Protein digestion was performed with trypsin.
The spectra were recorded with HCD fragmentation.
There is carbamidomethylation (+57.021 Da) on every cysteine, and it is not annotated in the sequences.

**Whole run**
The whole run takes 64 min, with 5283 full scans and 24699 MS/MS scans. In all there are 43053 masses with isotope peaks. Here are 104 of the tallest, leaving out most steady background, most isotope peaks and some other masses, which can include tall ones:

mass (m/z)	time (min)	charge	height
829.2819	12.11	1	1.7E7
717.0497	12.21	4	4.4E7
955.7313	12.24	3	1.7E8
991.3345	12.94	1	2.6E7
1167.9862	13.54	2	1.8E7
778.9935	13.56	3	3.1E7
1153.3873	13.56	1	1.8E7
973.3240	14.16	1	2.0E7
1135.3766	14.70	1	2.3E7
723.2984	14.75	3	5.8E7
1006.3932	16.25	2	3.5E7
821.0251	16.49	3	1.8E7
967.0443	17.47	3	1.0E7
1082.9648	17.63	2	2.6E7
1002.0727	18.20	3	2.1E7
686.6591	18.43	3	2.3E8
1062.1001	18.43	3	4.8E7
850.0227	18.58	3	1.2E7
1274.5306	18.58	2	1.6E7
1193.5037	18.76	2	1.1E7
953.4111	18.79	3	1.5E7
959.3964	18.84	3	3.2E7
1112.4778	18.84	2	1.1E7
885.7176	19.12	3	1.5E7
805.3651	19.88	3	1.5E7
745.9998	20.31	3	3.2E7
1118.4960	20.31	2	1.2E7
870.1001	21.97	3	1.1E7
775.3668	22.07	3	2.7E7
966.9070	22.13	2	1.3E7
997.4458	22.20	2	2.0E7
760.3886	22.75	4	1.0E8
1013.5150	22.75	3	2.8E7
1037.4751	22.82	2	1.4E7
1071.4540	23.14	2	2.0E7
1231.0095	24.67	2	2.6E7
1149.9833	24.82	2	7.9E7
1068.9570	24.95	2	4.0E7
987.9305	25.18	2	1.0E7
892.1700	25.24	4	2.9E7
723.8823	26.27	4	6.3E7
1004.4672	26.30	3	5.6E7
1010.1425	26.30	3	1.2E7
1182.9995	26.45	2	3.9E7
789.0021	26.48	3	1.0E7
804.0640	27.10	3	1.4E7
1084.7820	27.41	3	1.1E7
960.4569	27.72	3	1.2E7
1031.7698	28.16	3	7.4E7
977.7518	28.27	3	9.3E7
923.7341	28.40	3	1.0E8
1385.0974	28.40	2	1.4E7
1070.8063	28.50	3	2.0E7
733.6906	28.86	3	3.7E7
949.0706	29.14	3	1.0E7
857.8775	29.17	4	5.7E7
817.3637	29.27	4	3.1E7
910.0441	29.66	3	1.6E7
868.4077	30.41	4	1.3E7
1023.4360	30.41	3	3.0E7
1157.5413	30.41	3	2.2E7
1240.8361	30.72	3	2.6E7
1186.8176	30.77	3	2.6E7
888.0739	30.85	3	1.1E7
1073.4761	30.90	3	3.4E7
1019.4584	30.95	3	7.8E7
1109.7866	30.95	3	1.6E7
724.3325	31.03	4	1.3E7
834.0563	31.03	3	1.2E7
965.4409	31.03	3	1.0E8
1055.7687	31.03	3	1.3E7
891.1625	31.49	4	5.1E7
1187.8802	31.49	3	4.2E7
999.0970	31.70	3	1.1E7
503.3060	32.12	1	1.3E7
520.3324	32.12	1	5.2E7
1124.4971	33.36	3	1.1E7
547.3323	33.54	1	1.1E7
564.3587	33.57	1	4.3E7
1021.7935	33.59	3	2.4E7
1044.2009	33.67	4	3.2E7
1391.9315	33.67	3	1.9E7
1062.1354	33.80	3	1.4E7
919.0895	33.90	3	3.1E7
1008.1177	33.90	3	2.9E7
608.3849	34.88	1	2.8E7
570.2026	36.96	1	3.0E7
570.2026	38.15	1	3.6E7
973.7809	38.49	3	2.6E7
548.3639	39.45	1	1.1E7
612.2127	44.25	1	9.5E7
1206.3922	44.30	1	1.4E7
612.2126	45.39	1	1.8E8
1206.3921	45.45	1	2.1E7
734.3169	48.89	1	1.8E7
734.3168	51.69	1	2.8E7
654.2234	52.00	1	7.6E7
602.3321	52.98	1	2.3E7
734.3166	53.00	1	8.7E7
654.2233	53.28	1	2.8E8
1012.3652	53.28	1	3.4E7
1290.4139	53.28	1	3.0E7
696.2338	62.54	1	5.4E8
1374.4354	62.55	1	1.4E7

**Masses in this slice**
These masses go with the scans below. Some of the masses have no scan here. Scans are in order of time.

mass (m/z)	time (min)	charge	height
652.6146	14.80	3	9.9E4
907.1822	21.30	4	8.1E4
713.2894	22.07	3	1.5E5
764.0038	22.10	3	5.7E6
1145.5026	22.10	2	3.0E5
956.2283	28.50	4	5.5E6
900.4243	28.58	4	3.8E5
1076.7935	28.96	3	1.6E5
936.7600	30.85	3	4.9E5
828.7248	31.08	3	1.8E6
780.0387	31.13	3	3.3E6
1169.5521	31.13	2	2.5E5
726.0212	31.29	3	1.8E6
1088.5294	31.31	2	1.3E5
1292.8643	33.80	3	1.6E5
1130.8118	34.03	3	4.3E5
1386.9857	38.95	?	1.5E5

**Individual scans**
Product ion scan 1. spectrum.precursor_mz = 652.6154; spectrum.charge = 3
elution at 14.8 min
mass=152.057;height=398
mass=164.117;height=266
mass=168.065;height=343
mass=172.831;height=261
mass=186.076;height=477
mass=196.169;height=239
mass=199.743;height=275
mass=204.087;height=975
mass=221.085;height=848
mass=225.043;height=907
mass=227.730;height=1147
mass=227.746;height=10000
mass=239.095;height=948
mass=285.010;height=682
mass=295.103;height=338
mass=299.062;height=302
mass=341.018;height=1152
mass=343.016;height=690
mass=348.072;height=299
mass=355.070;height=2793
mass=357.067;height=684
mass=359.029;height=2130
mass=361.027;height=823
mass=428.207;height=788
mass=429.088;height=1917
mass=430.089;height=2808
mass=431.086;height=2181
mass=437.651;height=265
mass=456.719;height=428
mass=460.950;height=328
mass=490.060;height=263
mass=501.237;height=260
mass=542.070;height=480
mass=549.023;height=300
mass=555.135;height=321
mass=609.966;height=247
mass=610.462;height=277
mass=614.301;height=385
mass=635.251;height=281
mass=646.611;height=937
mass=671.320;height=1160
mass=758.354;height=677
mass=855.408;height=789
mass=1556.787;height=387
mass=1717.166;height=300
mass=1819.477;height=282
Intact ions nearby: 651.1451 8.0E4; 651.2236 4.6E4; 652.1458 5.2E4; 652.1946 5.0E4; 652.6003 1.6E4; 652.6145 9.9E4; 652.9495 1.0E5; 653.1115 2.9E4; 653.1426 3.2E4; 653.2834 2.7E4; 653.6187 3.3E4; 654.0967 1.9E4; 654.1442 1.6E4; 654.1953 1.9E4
Sequence: GGGGGGNNGGSGGASGPSGGGGGGGPR
How sure: low
Fragment ions:
ion	m/z
y_9	671.320
parent-H2O+++	646.611
y_11	855.408
y_11++	428.207
y_10	758.354
y_12++	456.719
y_8	614.301

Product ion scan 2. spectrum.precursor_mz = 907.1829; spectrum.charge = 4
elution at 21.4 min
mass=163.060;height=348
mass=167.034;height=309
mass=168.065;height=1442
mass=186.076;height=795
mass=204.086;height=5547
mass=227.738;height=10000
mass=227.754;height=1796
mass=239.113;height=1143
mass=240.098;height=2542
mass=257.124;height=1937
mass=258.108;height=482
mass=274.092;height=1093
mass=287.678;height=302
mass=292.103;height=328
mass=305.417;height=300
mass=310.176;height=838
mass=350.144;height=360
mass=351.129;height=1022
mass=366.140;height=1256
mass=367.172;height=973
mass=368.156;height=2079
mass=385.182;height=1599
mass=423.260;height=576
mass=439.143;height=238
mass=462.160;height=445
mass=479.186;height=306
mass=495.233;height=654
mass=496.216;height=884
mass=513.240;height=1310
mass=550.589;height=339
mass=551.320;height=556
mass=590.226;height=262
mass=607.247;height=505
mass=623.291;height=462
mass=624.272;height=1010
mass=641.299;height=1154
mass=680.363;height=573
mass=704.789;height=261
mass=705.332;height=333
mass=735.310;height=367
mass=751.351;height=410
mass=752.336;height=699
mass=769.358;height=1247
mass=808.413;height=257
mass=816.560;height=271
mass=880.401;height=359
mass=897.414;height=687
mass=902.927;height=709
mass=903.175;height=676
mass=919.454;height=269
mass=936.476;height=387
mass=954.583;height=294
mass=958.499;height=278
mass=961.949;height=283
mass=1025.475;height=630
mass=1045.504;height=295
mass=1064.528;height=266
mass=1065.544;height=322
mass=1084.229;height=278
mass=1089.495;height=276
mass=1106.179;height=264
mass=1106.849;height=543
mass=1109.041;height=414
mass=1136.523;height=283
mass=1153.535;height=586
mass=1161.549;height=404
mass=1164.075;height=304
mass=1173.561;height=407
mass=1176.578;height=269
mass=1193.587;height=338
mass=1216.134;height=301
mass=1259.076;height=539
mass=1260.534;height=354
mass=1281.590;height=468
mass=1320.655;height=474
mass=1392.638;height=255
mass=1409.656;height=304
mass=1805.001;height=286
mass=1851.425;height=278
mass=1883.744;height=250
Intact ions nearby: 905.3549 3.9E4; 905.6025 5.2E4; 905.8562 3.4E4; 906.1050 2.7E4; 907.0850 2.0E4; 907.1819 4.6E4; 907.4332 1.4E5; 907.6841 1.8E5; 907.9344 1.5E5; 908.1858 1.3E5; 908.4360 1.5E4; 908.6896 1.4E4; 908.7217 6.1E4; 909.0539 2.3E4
Sequence: QQQQQQQQQQQQQQQQQQQQQQQEQLYK
How sure: high
Fragment ions:
ion	m/z
b_2-NH3	240.098
b_3-NH3	368.156
b_2	257.124
b_3	385.182
b_4	513.240
b_6	769.358
b_5	641.299
b_2-H2O	239.113
b_5-NH3	624.272
b_3-H2O	367.172
b_4-NH3	496.216
y_2	310.176
parent-NH3++++	902.927
b_6-NH3	752.336
b_7	897.414
parent-NH3++++ M+1	903.175
b_4-H2O	495.233
b_8	1025.475
b_9	1153.535
y_3	423.260
y_5	680.363
y_4	551.320
internal-QE	258.108
y_10	1320.655
b_10	1281.590
b_5-H2O	623.291
y_17++	1109.041
b_6-H2O	751.351
y_7	936.476
b_11	1409.656
y_7-NH3	919.454
y_8	1064.528
y_6	808.413
b_11-NH3	1392.638

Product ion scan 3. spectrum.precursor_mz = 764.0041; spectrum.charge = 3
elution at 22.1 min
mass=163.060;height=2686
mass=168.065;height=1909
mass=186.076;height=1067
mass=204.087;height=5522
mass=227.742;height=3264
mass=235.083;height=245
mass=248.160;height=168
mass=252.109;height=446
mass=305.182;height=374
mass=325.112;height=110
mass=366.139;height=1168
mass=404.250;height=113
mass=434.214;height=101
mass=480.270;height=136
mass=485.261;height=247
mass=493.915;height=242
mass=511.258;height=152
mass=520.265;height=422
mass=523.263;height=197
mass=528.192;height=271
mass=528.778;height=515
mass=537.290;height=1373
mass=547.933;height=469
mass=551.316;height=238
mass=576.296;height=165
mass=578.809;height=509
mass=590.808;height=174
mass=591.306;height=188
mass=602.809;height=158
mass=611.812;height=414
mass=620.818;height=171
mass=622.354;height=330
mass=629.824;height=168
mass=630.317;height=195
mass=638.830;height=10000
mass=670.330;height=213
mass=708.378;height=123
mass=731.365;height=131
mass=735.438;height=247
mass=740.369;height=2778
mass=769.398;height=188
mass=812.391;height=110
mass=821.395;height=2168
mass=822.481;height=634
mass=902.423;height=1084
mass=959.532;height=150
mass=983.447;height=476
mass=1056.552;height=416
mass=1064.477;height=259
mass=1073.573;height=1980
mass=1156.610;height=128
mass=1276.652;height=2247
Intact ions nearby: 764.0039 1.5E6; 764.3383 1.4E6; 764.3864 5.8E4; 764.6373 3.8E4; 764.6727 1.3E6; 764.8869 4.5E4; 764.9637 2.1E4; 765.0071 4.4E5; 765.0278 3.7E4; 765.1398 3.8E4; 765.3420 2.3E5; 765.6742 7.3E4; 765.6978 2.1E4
Sequence: N(HexNAc2Hex5)HSLAFVGTK
How sure: fairly high
Fragment ions:
ion	m/z
Y1++	638.830
ox HexNAc	204.087
Y2++	740.369
Y1	1276.652
Y3++	821.395
Y0	1073.573
ox HexNAc-2H2O	168.065
Y0++	537.290
ox HexHexNAc	366.139
Y4++	902.423
ox HexNAc-H2O	186.076
y_8	822.481
Y5++	983.447
Y3+++	547.933
b_2	252.109
y_3	305.182
y_6	622.354
ox Hex2HexNAc	528.192
y_7	735.438
b_2-NH3	235.083
Y2+++	493.915
y_5	551.316
b_6	670.330
b_5	523.263
b_7	769.398
y_2	248.160
y_9	959.532
y_9++	480.270
y_4	404.250
b_4-H2O	434.214

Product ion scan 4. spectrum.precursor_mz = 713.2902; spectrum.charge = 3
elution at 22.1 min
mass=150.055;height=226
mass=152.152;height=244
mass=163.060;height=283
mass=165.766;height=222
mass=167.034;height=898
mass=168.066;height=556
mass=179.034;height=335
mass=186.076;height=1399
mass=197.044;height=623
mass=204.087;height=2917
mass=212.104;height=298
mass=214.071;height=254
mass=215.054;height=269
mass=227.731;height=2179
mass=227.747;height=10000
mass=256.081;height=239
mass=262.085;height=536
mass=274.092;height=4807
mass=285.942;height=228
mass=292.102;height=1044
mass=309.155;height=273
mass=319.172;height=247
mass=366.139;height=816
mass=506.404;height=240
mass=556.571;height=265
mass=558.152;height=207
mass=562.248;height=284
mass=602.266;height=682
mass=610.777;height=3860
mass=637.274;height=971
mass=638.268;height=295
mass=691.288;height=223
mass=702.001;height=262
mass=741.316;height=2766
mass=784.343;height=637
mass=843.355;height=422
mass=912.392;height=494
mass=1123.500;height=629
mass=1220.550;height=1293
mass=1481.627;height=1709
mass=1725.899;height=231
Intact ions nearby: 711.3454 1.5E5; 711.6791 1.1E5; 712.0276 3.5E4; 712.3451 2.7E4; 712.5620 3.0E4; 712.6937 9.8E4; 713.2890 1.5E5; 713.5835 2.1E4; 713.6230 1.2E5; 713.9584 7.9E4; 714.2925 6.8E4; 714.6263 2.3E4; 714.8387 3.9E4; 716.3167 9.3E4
Sequence: TCPPNQFSCASGR + O-linked sugar of composition HexNAc1Hex1NeuAc1 (+656.228 Da) (site open)
How sure: fairly high
Fragment ions:
ion	m/z
ox NeuAc-H2O	274.092
y_11++	610.777
ox HexNAc	204.087
Y0++	741.316
Y0	1481.627
ox HexNAc-H2O	186.076
y_11	1220.550
ox NeuAc	292.102
y_6	637.274
ox HexHexNAc	366.139
y_11-NH3++	602.266
y_7	784.343
y_10	1123.500
ox HexNAc-2H2O	168.066
b_2	262.085
y_8	912.392
internal-PN	212.104
y_10++	562.248
internal-PPN	309.155
y_3	319.172

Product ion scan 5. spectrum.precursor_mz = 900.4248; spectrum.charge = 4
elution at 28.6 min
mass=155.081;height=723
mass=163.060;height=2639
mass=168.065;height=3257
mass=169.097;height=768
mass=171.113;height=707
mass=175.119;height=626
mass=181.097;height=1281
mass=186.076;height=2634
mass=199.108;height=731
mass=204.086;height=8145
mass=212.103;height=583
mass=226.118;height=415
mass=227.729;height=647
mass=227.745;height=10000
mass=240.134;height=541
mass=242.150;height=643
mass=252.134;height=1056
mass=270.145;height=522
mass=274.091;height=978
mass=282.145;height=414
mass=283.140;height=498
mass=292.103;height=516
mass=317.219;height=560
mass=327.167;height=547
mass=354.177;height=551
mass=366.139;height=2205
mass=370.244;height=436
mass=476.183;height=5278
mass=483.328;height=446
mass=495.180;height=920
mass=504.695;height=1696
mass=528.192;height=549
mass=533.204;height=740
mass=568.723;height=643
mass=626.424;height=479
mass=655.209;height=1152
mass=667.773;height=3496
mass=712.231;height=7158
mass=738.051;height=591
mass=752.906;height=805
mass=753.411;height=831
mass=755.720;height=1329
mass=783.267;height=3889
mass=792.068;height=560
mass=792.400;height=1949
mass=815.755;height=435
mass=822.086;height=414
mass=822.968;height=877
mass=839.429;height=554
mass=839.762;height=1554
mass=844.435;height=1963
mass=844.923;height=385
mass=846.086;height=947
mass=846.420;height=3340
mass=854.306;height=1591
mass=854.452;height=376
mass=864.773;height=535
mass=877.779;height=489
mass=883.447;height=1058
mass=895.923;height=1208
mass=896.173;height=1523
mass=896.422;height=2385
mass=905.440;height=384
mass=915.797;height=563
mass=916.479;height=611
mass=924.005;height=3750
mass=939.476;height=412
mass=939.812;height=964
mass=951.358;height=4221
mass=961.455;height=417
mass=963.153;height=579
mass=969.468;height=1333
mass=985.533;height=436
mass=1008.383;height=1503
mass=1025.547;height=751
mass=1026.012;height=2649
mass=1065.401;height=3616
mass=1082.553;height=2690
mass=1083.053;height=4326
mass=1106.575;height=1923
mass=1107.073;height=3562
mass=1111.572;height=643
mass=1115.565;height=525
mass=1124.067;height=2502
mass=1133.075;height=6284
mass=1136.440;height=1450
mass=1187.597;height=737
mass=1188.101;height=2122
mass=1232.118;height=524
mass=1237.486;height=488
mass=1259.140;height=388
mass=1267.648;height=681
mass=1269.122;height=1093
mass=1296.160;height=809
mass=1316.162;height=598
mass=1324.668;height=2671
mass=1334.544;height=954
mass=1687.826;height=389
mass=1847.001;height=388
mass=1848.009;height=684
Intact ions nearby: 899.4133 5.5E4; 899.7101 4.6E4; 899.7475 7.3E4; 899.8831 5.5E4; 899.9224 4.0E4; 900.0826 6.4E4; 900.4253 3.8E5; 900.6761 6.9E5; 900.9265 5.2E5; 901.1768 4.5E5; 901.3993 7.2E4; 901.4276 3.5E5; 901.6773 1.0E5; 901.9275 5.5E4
Sequence: KLQLGTSQEGQGQTASHGELLTPTAGGPAAGCCCR
How sure: high
Fragment ions:
ion	m/z
y_5	712.231
b_22++	1133.075
y_8++	476.183
b_21++ M+1	1083.053
y_8	951.358
y_6	783.267
y_10	1065.401
y_13++	667.773
b_21++	1082.553
b_27++	1324.668
b_20++	1026.012
b_22-H2O++	1124.067
parent-NH3++++ M+1	896.422
y_9++	504.695
y_7	854.306
parent-NH3++++	896.173
y_9	1008.383
y_11	1136.440
b_19++	969.468
b_22+++	755.720
internal-TP-H2O	181.097
parent-H2O++++	895.923
y_4	655.209
b_27+++	883.447
internal-PTA-H2O	252.134
b_29+++ M+1	939.812
y_13	1334.544
y_3	495.180
b_26++	1296.160
internal-PA	169.097
y_10++	533.204
internal-TP	199.108
internal-GP	155.081
internal-LG	171.113
b_25++	1267.648
y_11++	568.723
internal-LQ	242.150
y_1	175.119
b_27-NH3++	1316.162
internal-GGP	212.103
b_30+++	963.153
b_28+++	915.797
internal-PTAG	327.167
internal-PAA	240.134
b_24++	1232.118
internal-PTA	270.145
internal-AGGP	283.140
y_12	1237.486
b_4	483.328
b_3	370.244
b_9	985.533
internal-GPA	226.118
b_29+++	939.476
b_25-NH3++	1259.140

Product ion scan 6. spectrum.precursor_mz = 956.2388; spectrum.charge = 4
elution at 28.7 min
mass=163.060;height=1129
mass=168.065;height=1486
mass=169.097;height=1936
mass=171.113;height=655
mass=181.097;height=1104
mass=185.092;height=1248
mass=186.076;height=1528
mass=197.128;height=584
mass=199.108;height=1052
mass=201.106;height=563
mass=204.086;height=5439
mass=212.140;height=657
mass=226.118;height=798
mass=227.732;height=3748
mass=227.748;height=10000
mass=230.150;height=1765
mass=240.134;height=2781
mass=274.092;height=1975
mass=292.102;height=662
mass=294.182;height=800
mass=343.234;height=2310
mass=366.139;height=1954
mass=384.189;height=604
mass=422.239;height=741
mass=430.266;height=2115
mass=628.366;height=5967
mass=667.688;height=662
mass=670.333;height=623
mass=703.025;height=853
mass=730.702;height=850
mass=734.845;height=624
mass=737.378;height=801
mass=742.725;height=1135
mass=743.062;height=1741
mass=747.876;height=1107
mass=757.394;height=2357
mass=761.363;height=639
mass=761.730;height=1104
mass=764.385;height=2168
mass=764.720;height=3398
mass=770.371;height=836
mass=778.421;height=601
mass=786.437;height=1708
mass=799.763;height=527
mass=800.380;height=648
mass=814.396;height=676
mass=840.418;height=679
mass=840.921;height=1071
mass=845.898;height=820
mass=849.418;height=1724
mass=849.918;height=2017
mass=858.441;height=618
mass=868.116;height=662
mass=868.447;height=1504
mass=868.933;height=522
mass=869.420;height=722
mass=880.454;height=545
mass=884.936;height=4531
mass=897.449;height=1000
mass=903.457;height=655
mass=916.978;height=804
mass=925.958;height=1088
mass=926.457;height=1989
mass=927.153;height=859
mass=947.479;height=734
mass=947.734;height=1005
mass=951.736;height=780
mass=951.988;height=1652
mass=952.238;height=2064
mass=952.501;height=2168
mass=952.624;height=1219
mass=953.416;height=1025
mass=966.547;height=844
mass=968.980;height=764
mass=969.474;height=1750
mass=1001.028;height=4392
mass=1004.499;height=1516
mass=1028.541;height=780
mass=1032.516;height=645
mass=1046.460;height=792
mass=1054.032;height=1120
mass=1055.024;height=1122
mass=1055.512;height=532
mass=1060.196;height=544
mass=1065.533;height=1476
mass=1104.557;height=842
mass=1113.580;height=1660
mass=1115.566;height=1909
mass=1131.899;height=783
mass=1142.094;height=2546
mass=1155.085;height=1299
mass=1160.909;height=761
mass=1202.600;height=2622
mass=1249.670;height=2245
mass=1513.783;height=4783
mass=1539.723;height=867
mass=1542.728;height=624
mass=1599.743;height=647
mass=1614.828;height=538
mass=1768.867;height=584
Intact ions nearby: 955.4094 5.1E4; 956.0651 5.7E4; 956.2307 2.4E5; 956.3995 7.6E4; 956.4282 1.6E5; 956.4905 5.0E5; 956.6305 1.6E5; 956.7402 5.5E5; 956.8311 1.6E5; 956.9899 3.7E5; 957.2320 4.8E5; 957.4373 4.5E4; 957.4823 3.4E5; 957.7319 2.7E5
Sequence: TKPMASVTNAHTASTQAAPAAVTTPTLSSNQGTPTSPVK
How sure: fairly high
Fragment ions:
ion	m/z
y_6	628.366
y_15	1513.783
b_18++	884.936
internal-AAP	240.134
y_12	1202.600
y_15++	757.394
y_3	343.234
y_4	430.266
parent-NH3++++ M+1	952.238
b_17++ M+1	849.918
y_11	1115.566
b_2	230.150
b_20++ M+1	969.474
b_17++	849.418
y_8	786.437
parent-NH3++++	951.988
b_21++	1004.499
b_33+++	1065.533
b_24++	1155.085
b_22++	1054.032
b_17-H2O++ M+1	840.921
b_22+++	703.025
b_23++	1104.557
parent-H2O++++	951.736
y_10	1028.541
b_20++	968.980
b_17-H2O++	840.418
b_2-H2O	212.140
y_17++	858.441
internal-QGTP	384.189
b_18	1768.867
y_16	1614.828

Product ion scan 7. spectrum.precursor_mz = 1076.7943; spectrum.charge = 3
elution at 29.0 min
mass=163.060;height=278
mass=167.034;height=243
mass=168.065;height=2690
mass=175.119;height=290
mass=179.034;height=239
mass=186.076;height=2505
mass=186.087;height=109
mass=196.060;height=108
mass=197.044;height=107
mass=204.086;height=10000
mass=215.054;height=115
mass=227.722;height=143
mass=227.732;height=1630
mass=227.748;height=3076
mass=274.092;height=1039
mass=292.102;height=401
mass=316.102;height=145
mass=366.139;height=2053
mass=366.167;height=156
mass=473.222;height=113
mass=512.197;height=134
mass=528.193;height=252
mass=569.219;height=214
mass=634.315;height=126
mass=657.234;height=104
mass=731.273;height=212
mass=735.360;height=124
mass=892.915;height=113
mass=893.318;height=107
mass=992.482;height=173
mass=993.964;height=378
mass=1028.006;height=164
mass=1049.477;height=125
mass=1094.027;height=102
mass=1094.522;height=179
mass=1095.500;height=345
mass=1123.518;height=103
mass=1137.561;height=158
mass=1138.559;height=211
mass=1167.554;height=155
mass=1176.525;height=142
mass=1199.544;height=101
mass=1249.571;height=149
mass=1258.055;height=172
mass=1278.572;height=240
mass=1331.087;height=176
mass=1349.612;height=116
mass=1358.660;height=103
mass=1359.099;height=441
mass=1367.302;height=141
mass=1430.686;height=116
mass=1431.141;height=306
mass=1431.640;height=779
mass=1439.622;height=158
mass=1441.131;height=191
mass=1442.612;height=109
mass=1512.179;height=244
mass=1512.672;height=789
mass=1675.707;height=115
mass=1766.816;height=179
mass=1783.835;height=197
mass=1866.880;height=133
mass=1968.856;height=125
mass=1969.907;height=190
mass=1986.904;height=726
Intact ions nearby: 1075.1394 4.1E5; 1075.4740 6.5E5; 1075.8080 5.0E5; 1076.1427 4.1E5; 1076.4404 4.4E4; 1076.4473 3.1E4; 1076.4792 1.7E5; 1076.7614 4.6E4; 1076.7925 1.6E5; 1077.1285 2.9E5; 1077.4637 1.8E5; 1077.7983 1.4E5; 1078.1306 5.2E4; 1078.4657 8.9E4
Sequence: EETLLYDNATSSVADR, glycosylated (about 1445 Da of glycan, composition uncertain)
How sure: fairly high
Fragment ions:
ion	m/z
ox HexNAc	204.086
ox HexNAc-2H2O	168.065
ox HexNAc-H2O	186.076
ox HexHexNAc	366.139
Y1	1986.904
Y1++	993.964
Y2++	1095.500
y_1	175.119
ox Hex2HexNAc	528.193
Y0	1783.835
Y3++	1176.525
ox HexHexNAcFuc	512.197
y_6	634.315
b_9	1049.477
y_7	735.360
b_4	473.222
internal-NA	186.087

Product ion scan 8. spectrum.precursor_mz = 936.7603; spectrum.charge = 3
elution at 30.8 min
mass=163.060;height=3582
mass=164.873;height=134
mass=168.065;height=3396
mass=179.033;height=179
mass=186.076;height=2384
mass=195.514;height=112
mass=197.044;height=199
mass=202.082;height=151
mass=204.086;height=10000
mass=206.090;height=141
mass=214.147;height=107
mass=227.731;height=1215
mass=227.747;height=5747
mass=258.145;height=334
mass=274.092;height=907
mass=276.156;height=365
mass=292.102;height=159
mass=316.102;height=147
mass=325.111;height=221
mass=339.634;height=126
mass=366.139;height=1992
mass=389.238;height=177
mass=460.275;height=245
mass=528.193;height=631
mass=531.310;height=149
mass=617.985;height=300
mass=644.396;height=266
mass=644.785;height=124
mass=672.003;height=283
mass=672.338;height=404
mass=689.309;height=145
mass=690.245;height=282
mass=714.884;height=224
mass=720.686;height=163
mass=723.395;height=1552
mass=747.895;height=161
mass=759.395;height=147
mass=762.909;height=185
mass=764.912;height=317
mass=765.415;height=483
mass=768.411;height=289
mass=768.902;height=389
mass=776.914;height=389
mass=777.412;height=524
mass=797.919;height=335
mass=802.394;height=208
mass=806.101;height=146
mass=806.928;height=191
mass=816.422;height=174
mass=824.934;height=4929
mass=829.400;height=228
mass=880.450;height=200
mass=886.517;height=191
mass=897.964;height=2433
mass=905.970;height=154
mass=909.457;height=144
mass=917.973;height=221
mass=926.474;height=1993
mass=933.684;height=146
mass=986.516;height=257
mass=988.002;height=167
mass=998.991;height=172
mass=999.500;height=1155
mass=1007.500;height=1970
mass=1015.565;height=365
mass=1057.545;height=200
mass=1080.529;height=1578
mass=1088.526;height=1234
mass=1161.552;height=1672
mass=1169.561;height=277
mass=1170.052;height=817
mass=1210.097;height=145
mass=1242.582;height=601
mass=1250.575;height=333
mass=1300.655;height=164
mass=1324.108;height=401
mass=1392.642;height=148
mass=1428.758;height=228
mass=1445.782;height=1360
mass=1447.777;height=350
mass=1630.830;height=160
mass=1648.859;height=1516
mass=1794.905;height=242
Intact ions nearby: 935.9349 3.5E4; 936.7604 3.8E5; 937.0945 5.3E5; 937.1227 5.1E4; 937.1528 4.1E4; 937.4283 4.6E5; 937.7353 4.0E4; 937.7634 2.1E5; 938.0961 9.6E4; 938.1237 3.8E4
Sequence: NSTKEEILAALEK carrying about 1362 Da of N-glycan of unsettled composition
How sure: fairly high
Fragment ions:
ion	m/z
ox HexNAc	204.086
Y1++	824.934
ox HexNAc-2H2O	168.065
Y1+Fuc++	897.964
ox HexNAc-H2O	186.076
Y2++	926.474
ox HexHexNAc	366.139
Y3++	1007.500
Y0++	723.395
Y1	1648.859
Y0	1445.782
Y4++	1088.526
Y2+Fuc++	999.500
ox Hex2HexNAc	528.193
Y3+++ M+1	672.338
y_2	276.156
y_9	1015.565
y_2-H2O	258.145
Y2+++	617.985
Y3+++	672.003
Y5++	1169.561
y_6	644.396
b_9	986.516
y_4	460.275
Y1+Fuc	1794.905
b_7	802.394
b_10	1057.545
y_8	886.517
y_3	389.238
b_2	202.082
y_5	531.310
b_6	689.309

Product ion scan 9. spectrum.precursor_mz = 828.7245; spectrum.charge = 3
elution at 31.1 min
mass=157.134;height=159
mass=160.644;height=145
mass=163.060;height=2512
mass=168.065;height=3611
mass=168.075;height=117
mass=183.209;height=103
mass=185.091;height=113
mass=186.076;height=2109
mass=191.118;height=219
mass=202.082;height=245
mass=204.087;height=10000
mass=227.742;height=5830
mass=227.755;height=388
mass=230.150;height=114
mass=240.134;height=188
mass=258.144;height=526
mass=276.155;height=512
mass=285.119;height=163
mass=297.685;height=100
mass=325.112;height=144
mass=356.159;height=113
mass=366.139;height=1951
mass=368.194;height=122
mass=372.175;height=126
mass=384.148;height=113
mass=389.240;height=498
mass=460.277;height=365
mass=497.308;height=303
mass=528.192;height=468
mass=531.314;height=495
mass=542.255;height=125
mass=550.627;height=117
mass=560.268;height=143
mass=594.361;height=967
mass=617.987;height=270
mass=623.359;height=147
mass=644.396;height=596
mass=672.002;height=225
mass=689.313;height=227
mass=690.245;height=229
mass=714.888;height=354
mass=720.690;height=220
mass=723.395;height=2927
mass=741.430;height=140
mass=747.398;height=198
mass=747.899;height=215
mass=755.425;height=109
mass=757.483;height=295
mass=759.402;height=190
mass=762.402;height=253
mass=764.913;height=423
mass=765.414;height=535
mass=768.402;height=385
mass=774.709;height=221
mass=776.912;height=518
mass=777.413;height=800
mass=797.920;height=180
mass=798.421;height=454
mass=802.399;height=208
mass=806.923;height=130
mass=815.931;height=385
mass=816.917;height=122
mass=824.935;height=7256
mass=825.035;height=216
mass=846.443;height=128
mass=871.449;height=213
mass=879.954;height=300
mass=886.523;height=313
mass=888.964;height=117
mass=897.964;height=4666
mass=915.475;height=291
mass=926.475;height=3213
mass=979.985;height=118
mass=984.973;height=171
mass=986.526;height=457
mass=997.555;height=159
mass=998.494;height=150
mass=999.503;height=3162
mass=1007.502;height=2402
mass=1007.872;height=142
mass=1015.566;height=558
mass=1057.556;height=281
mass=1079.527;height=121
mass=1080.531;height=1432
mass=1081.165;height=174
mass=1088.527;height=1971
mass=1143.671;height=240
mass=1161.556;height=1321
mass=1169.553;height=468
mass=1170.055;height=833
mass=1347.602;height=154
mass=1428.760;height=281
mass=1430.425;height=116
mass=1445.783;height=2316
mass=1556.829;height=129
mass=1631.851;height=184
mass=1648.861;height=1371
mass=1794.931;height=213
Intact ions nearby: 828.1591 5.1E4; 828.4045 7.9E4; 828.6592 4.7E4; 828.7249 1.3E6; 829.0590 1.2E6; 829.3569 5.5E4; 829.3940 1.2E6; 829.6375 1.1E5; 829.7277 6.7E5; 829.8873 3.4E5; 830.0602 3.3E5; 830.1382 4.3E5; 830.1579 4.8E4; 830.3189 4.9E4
Sequence: N(HexNAc2Hex3Fuc1)STKEEILAALEK
How sure: fairly high
Fragment ions:
ion	m/z
ox HexNAc	204.087
Y1++	824.935
Y1+Fuc++	897.964
ox HexNAc-2H2O	168.065
Y2++	926.475
Y2+Fuc++	999.503
Y0++	723.395
Y3++	1007.502
Y0	1445.783
ox HexNAc-H2O	186.076
Y4++	1088.527
ox HexHexNAc	366.139
Y1	1648.861
Y5++ M+1	1170.055
y_6	644.396
y_9	1015.566
y_2-H2O	258.144
y_2	276.155
y_3	389.240
y_5	531.314
Y5++	1169.553
ox Hex2HexNAc	528.192
b_9	986.526
y_4	460.277
y_8	886.523
y_7	757.483
b_8	915.475
b_10	1057.556
Y2+++	617.987
b_2	202.082
y_10	1143.671
b_6	689.313
Y3+++	672.002
Y1+Fuc	1794.931
b_7	802.399
b_3-H2O	285.119
y_9-H2O	997.555
b_5	560.268
internal-EEI	372.175
b_5-H2O	542.255
internal-TK	230.150

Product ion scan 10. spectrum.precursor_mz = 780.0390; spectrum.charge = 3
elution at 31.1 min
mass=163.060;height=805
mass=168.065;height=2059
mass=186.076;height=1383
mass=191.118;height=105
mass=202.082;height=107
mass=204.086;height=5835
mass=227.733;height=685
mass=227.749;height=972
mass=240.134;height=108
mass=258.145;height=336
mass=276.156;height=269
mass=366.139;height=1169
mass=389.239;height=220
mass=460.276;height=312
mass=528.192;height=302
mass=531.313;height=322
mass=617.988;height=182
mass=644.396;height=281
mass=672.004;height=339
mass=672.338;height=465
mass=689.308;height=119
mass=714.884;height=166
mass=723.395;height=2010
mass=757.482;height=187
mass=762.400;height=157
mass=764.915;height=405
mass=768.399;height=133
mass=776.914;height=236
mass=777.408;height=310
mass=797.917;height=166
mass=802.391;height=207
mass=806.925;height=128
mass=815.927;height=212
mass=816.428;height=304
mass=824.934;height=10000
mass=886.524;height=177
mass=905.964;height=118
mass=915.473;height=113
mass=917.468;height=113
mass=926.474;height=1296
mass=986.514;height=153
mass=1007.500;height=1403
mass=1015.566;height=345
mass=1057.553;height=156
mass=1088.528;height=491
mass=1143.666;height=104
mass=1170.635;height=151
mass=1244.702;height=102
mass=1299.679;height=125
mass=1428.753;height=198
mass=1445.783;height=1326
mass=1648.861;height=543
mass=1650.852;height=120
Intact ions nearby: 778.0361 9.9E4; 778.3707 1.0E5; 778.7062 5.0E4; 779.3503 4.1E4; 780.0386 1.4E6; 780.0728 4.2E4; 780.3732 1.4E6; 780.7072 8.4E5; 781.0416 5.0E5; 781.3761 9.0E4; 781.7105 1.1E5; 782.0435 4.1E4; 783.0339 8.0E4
Sequence: N(HexNAc2Hex3)STKEEILAALEK
How sure: fairly high
Fragment ions:
ion	m/z
Y1++	824.934
ox HexNAc	204.086
ox HexNAc-2H2O	168.065
Y0++	723.395
Y3++	1007.500
ox HexNAc-H2O	186.076
Y0	1445.783
Y2++	926.474
ox HexHexNAc	366.139
Y1	1648.861
Y4++	1088.528
Y3+++ M+1	672.338
y_9	1015.566
Y3+++	672.004
y_2-H2O	258.145
y_5	531.313
y_4	460.276
ox Hex2HexNAc	528.192
y_6	644.396
y_2	276.156
y_3	389.239
b_7	802.391
y_7	757.482
Y2+++	617.988
y_8	886.524
b_10	1057.553
b_9	986.514
b_11	1170.635
b_12	1299.679
b_6	689.308
b_8	915.473
b_2	202.082
y_10	1143.666
y_11	1244.702

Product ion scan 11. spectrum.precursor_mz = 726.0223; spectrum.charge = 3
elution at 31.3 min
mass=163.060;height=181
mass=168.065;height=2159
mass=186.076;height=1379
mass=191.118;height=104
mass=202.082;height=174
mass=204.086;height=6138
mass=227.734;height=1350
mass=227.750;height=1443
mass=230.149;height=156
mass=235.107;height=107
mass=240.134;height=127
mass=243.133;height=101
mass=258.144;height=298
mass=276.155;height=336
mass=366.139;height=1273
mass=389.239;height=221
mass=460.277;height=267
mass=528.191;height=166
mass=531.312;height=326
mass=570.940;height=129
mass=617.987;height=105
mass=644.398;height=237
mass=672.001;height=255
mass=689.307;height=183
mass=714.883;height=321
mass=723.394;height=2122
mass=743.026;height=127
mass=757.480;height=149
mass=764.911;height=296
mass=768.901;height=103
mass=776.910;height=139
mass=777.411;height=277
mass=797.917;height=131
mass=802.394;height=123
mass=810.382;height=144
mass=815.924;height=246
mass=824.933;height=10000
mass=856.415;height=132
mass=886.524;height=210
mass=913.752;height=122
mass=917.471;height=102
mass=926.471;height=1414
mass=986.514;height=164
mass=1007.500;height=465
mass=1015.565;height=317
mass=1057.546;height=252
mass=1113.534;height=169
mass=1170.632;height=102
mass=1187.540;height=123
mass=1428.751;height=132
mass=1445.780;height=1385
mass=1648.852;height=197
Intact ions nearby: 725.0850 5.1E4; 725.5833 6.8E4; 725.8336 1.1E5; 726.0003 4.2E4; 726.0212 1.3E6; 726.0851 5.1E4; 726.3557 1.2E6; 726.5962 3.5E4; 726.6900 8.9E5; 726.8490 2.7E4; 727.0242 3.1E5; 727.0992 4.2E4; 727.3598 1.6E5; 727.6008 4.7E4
Sequence: N(HexNAc2Hex2)STKEEILAALEK
How sure: fairly high
Fragment ions:
ion	m/z
Y1++	824.933
ox HexNAc	204.086
ox HexNAc-2H2O	168.065
Y0++	723.394
Y2++	926.471
Y0	1445.780
ox HexNAc-H2O	186.076
ox HexHexNAc	366.139
Y3++	1007.500
y_2	276.155
y_5	531.312
y_9	1015.565
y_2-H2O	258.144
y_4	460.277
Y3+++	672.001
b_10	1057.546
y_6	644.398
y_3	389.239
y_8	886.524
Y1	1648.852
b_6	689.307
b_2	202.082
ox Hex2HexNAc	528.191
b_9	986.514
internal-TK	230.149
y_7	757.480
b_7	802.394
Y2+++	617.987
b_11	1170.632
internal-EI	243.133

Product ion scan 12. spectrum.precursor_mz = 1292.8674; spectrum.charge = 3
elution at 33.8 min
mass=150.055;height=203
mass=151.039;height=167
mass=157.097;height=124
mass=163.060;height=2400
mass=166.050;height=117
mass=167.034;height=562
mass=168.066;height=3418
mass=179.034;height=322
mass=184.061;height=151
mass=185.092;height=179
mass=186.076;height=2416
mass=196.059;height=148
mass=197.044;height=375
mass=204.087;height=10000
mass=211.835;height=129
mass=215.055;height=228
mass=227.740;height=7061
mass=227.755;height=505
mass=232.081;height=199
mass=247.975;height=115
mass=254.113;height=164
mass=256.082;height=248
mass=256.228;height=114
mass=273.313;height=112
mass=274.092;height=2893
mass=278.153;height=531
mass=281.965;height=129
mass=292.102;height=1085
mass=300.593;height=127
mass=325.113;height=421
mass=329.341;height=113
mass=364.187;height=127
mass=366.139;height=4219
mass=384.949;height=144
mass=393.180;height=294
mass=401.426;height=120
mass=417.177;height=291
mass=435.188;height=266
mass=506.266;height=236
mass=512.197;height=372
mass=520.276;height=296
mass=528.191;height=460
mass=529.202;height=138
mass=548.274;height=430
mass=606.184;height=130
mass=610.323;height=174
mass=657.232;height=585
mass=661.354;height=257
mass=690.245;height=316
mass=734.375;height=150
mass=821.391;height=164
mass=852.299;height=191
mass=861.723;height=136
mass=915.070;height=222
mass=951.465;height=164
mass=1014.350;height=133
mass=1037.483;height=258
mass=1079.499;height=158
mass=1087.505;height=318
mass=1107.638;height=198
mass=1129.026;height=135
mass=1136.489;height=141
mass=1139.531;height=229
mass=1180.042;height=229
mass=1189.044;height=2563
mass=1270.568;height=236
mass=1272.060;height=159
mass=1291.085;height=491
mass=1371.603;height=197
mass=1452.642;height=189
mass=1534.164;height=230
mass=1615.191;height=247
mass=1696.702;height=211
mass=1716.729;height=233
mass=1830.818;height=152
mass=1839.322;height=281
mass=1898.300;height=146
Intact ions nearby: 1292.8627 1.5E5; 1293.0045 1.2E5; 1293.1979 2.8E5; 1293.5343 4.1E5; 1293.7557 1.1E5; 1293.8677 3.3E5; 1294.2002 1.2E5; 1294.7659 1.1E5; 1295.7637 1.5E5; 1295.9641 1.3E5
Sequence: SPSYIICNTTSSEEVLDMK, glycosylated (about 1703 Da of glycan, composition uncertain)
How sure: fairly high
Fragment ions:
ion	m/z
ox HexNAc	204.087
ox HexHexNAc	366.139
ox HexNAc-2H2O	168.066
Y1++	1189.044
ox HexNAc-H2O	186.076
y_2	278.153
ox Hex2HexNAc	528.191
b_5	548.274
Y0++	1087.505
a_5	520.276
y_3	393.180
b_4-H2O	417.177
b_4	435.188
y_9	1037.483
b_6	661.354
y_4	506.266
Y3++	1371.603
Y4++	1452.642
b_2	185.092
b_7	821.391
b_3-H2O	254.113
y_6	734.375
internal-SYI	364.187
a_2	157.097

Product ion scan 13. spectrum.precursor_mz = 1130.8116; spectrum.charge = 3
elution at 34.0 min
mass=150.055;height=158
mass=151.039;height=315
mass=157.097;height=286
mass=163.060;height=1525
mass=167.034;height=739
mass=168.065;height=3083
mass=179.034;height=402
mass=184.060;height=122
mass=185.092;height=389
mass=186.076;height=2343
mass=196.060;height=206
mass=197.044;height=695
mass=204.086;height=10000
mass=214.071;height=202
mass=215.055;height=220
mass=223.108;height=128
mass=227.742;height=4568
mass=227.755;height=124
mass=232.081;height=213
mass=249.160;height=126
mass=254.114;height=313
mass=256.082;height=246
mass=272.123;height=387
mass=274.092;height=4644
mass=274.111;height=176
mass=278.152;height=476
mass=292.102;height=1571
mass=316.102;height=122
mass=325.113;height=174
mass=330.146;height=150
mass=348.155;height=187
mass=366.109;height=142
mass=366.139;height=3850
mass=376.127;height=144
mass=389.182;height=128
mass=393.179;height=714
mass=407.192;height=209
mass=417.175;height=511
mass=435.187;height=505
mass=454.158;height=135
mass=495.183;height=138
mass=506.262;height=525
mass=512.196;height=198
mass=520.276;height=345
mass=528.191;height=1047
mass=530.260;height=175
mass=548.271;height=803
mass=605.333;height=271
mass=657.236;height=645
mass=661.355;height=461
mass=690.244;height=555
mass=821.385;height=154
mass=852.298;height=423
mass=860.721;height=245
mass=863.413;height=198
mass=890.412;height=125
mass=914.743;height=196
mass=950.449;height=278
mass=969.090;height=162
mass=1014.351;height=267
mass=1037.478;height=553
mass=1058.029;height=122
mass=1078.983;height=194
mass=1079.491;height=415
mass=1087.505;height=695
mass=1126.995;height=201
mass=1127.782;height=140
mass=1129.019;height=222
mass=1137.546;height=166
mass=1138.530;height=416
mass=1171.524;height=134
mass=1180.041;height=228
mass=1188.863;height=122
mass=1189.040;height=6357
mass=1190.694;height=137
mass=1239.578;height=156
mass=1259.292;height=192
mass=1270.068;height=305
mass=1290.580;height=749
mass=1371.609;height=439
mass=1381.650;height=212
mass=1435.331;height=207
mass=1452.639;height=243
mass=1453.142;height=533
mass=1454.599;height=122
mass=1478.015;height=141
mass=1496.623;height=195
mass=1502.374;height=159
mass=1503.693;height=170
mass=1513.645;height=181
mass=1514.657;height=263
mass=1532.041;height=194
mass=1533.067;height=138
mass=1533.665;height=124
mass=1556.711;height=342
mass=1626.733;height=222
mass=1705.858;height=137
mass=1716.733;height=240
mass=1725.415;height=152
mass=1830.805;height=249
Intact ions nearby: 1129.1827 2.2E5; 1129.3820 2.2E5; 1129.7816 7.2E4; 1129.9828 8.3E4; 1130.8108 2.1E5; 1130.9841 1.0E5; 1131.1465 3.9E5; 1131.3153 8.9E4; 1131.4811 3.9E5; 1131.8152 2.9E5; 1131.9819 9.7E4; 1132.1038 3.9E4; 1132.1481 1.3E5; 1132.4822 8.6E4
Sequence: SPSYIICNTTSSEEVLDMK with an N-glycan of about 1216 Da, composition not settled
How sure: fairly high
Fragment ions:
ion	m/z
ox HexNAc	204.086
Y1++	1189.040
ox HexHexNAc	366.139
ox HexNAc-2H2O	168.065
ox HexNAc-H2O	186.076
ox Hex2HexNAc	528.191
b_5	548.271
Y2++	1290.580
y_3	393.179
Y0++	1087.505
y_9	1037.478
Y4++ M+1	1453.142
y_4	506.262
b_4-H2O	417.175
b_4	435.187
y_2	278.152
b_6	661.355
Y3++	1371.609
y_10	1138.530
b_2	185.092
b_3	272.123
a_5	520.276
b_3-H2O	254.114
a_2	157.097
y_8	950.449
y_5	605.333
y_13 M+1	1514.657
Y2+++	860.721
Y4++	1452.639
y_14	1626.733
a_4	407.192
y_7	863.413
Y3+++	914.743
y_13-NH3	1496.623
internal-PSY	348.155
y_13	1513.645
b_5-H2O	530.260
y_11	1239.578
b_7	821.385
internal-PSY-H2O	330.146
internal-CNT	376.127
Y5++	1533.665

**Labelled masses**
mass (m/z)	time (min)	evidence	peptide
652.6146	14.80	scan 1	GGGGGGNNGGSGGASGPSGGGGGGGPR (uncertain)
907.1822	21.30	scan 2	QQQQQQQQQQQQQQQQQQQQQQQEQLYK
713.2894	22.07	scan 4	TCPPNQFSCASGR, carrying O-linked sugar of composition HexNAc1Hex1NeuAc1 (+656.228 Da) at an undetermined site
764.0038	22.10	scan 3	N(HexNAc2Hex5)HSLAFVGTK
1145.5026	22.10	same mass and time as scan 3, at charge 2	N(HexNAc2Hex5)HSLAFVGTK
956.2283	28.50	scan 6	TKPMASVTNAHTASTQAAPAAVTTPTLSSNQGTPTSPVK
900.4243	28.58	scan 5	KLQLGTSQEGQGQTASHGELLTPTAGGPAAGCCCR
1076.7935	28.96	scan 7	EETLLYDNATSSVADR plus an N-glycan near 1445 Da; its composition is open
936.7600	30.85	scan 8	NSTKEEILAALEK carrying about 1362 Da of N-glycan of unsettled composition
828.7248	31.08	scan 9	N(HexNAc2Hex3Fuc1)STKEEILAALEK
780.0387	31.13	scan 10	N(HexNAc2Hex3)STKEEILAALEK
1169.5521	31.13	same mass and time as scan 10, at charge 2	N(HexNAc2Hex3)STKEEILAALEK
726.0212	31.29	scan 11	N(HexNAc2Hex2)STKEEILAALEK
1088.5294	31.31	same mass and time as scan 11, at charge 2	N(HexNAc2Hex2)STKEEILAALEK
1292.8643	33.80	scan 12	SPSYIICNTTSSEEVLDMK with an N-glycan of about 1703 Da, composition not settled
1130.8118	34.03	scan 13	SPSYIICNTTSSEEVLDMK carrying about 1216 Da of N-glycan of unsettled composition
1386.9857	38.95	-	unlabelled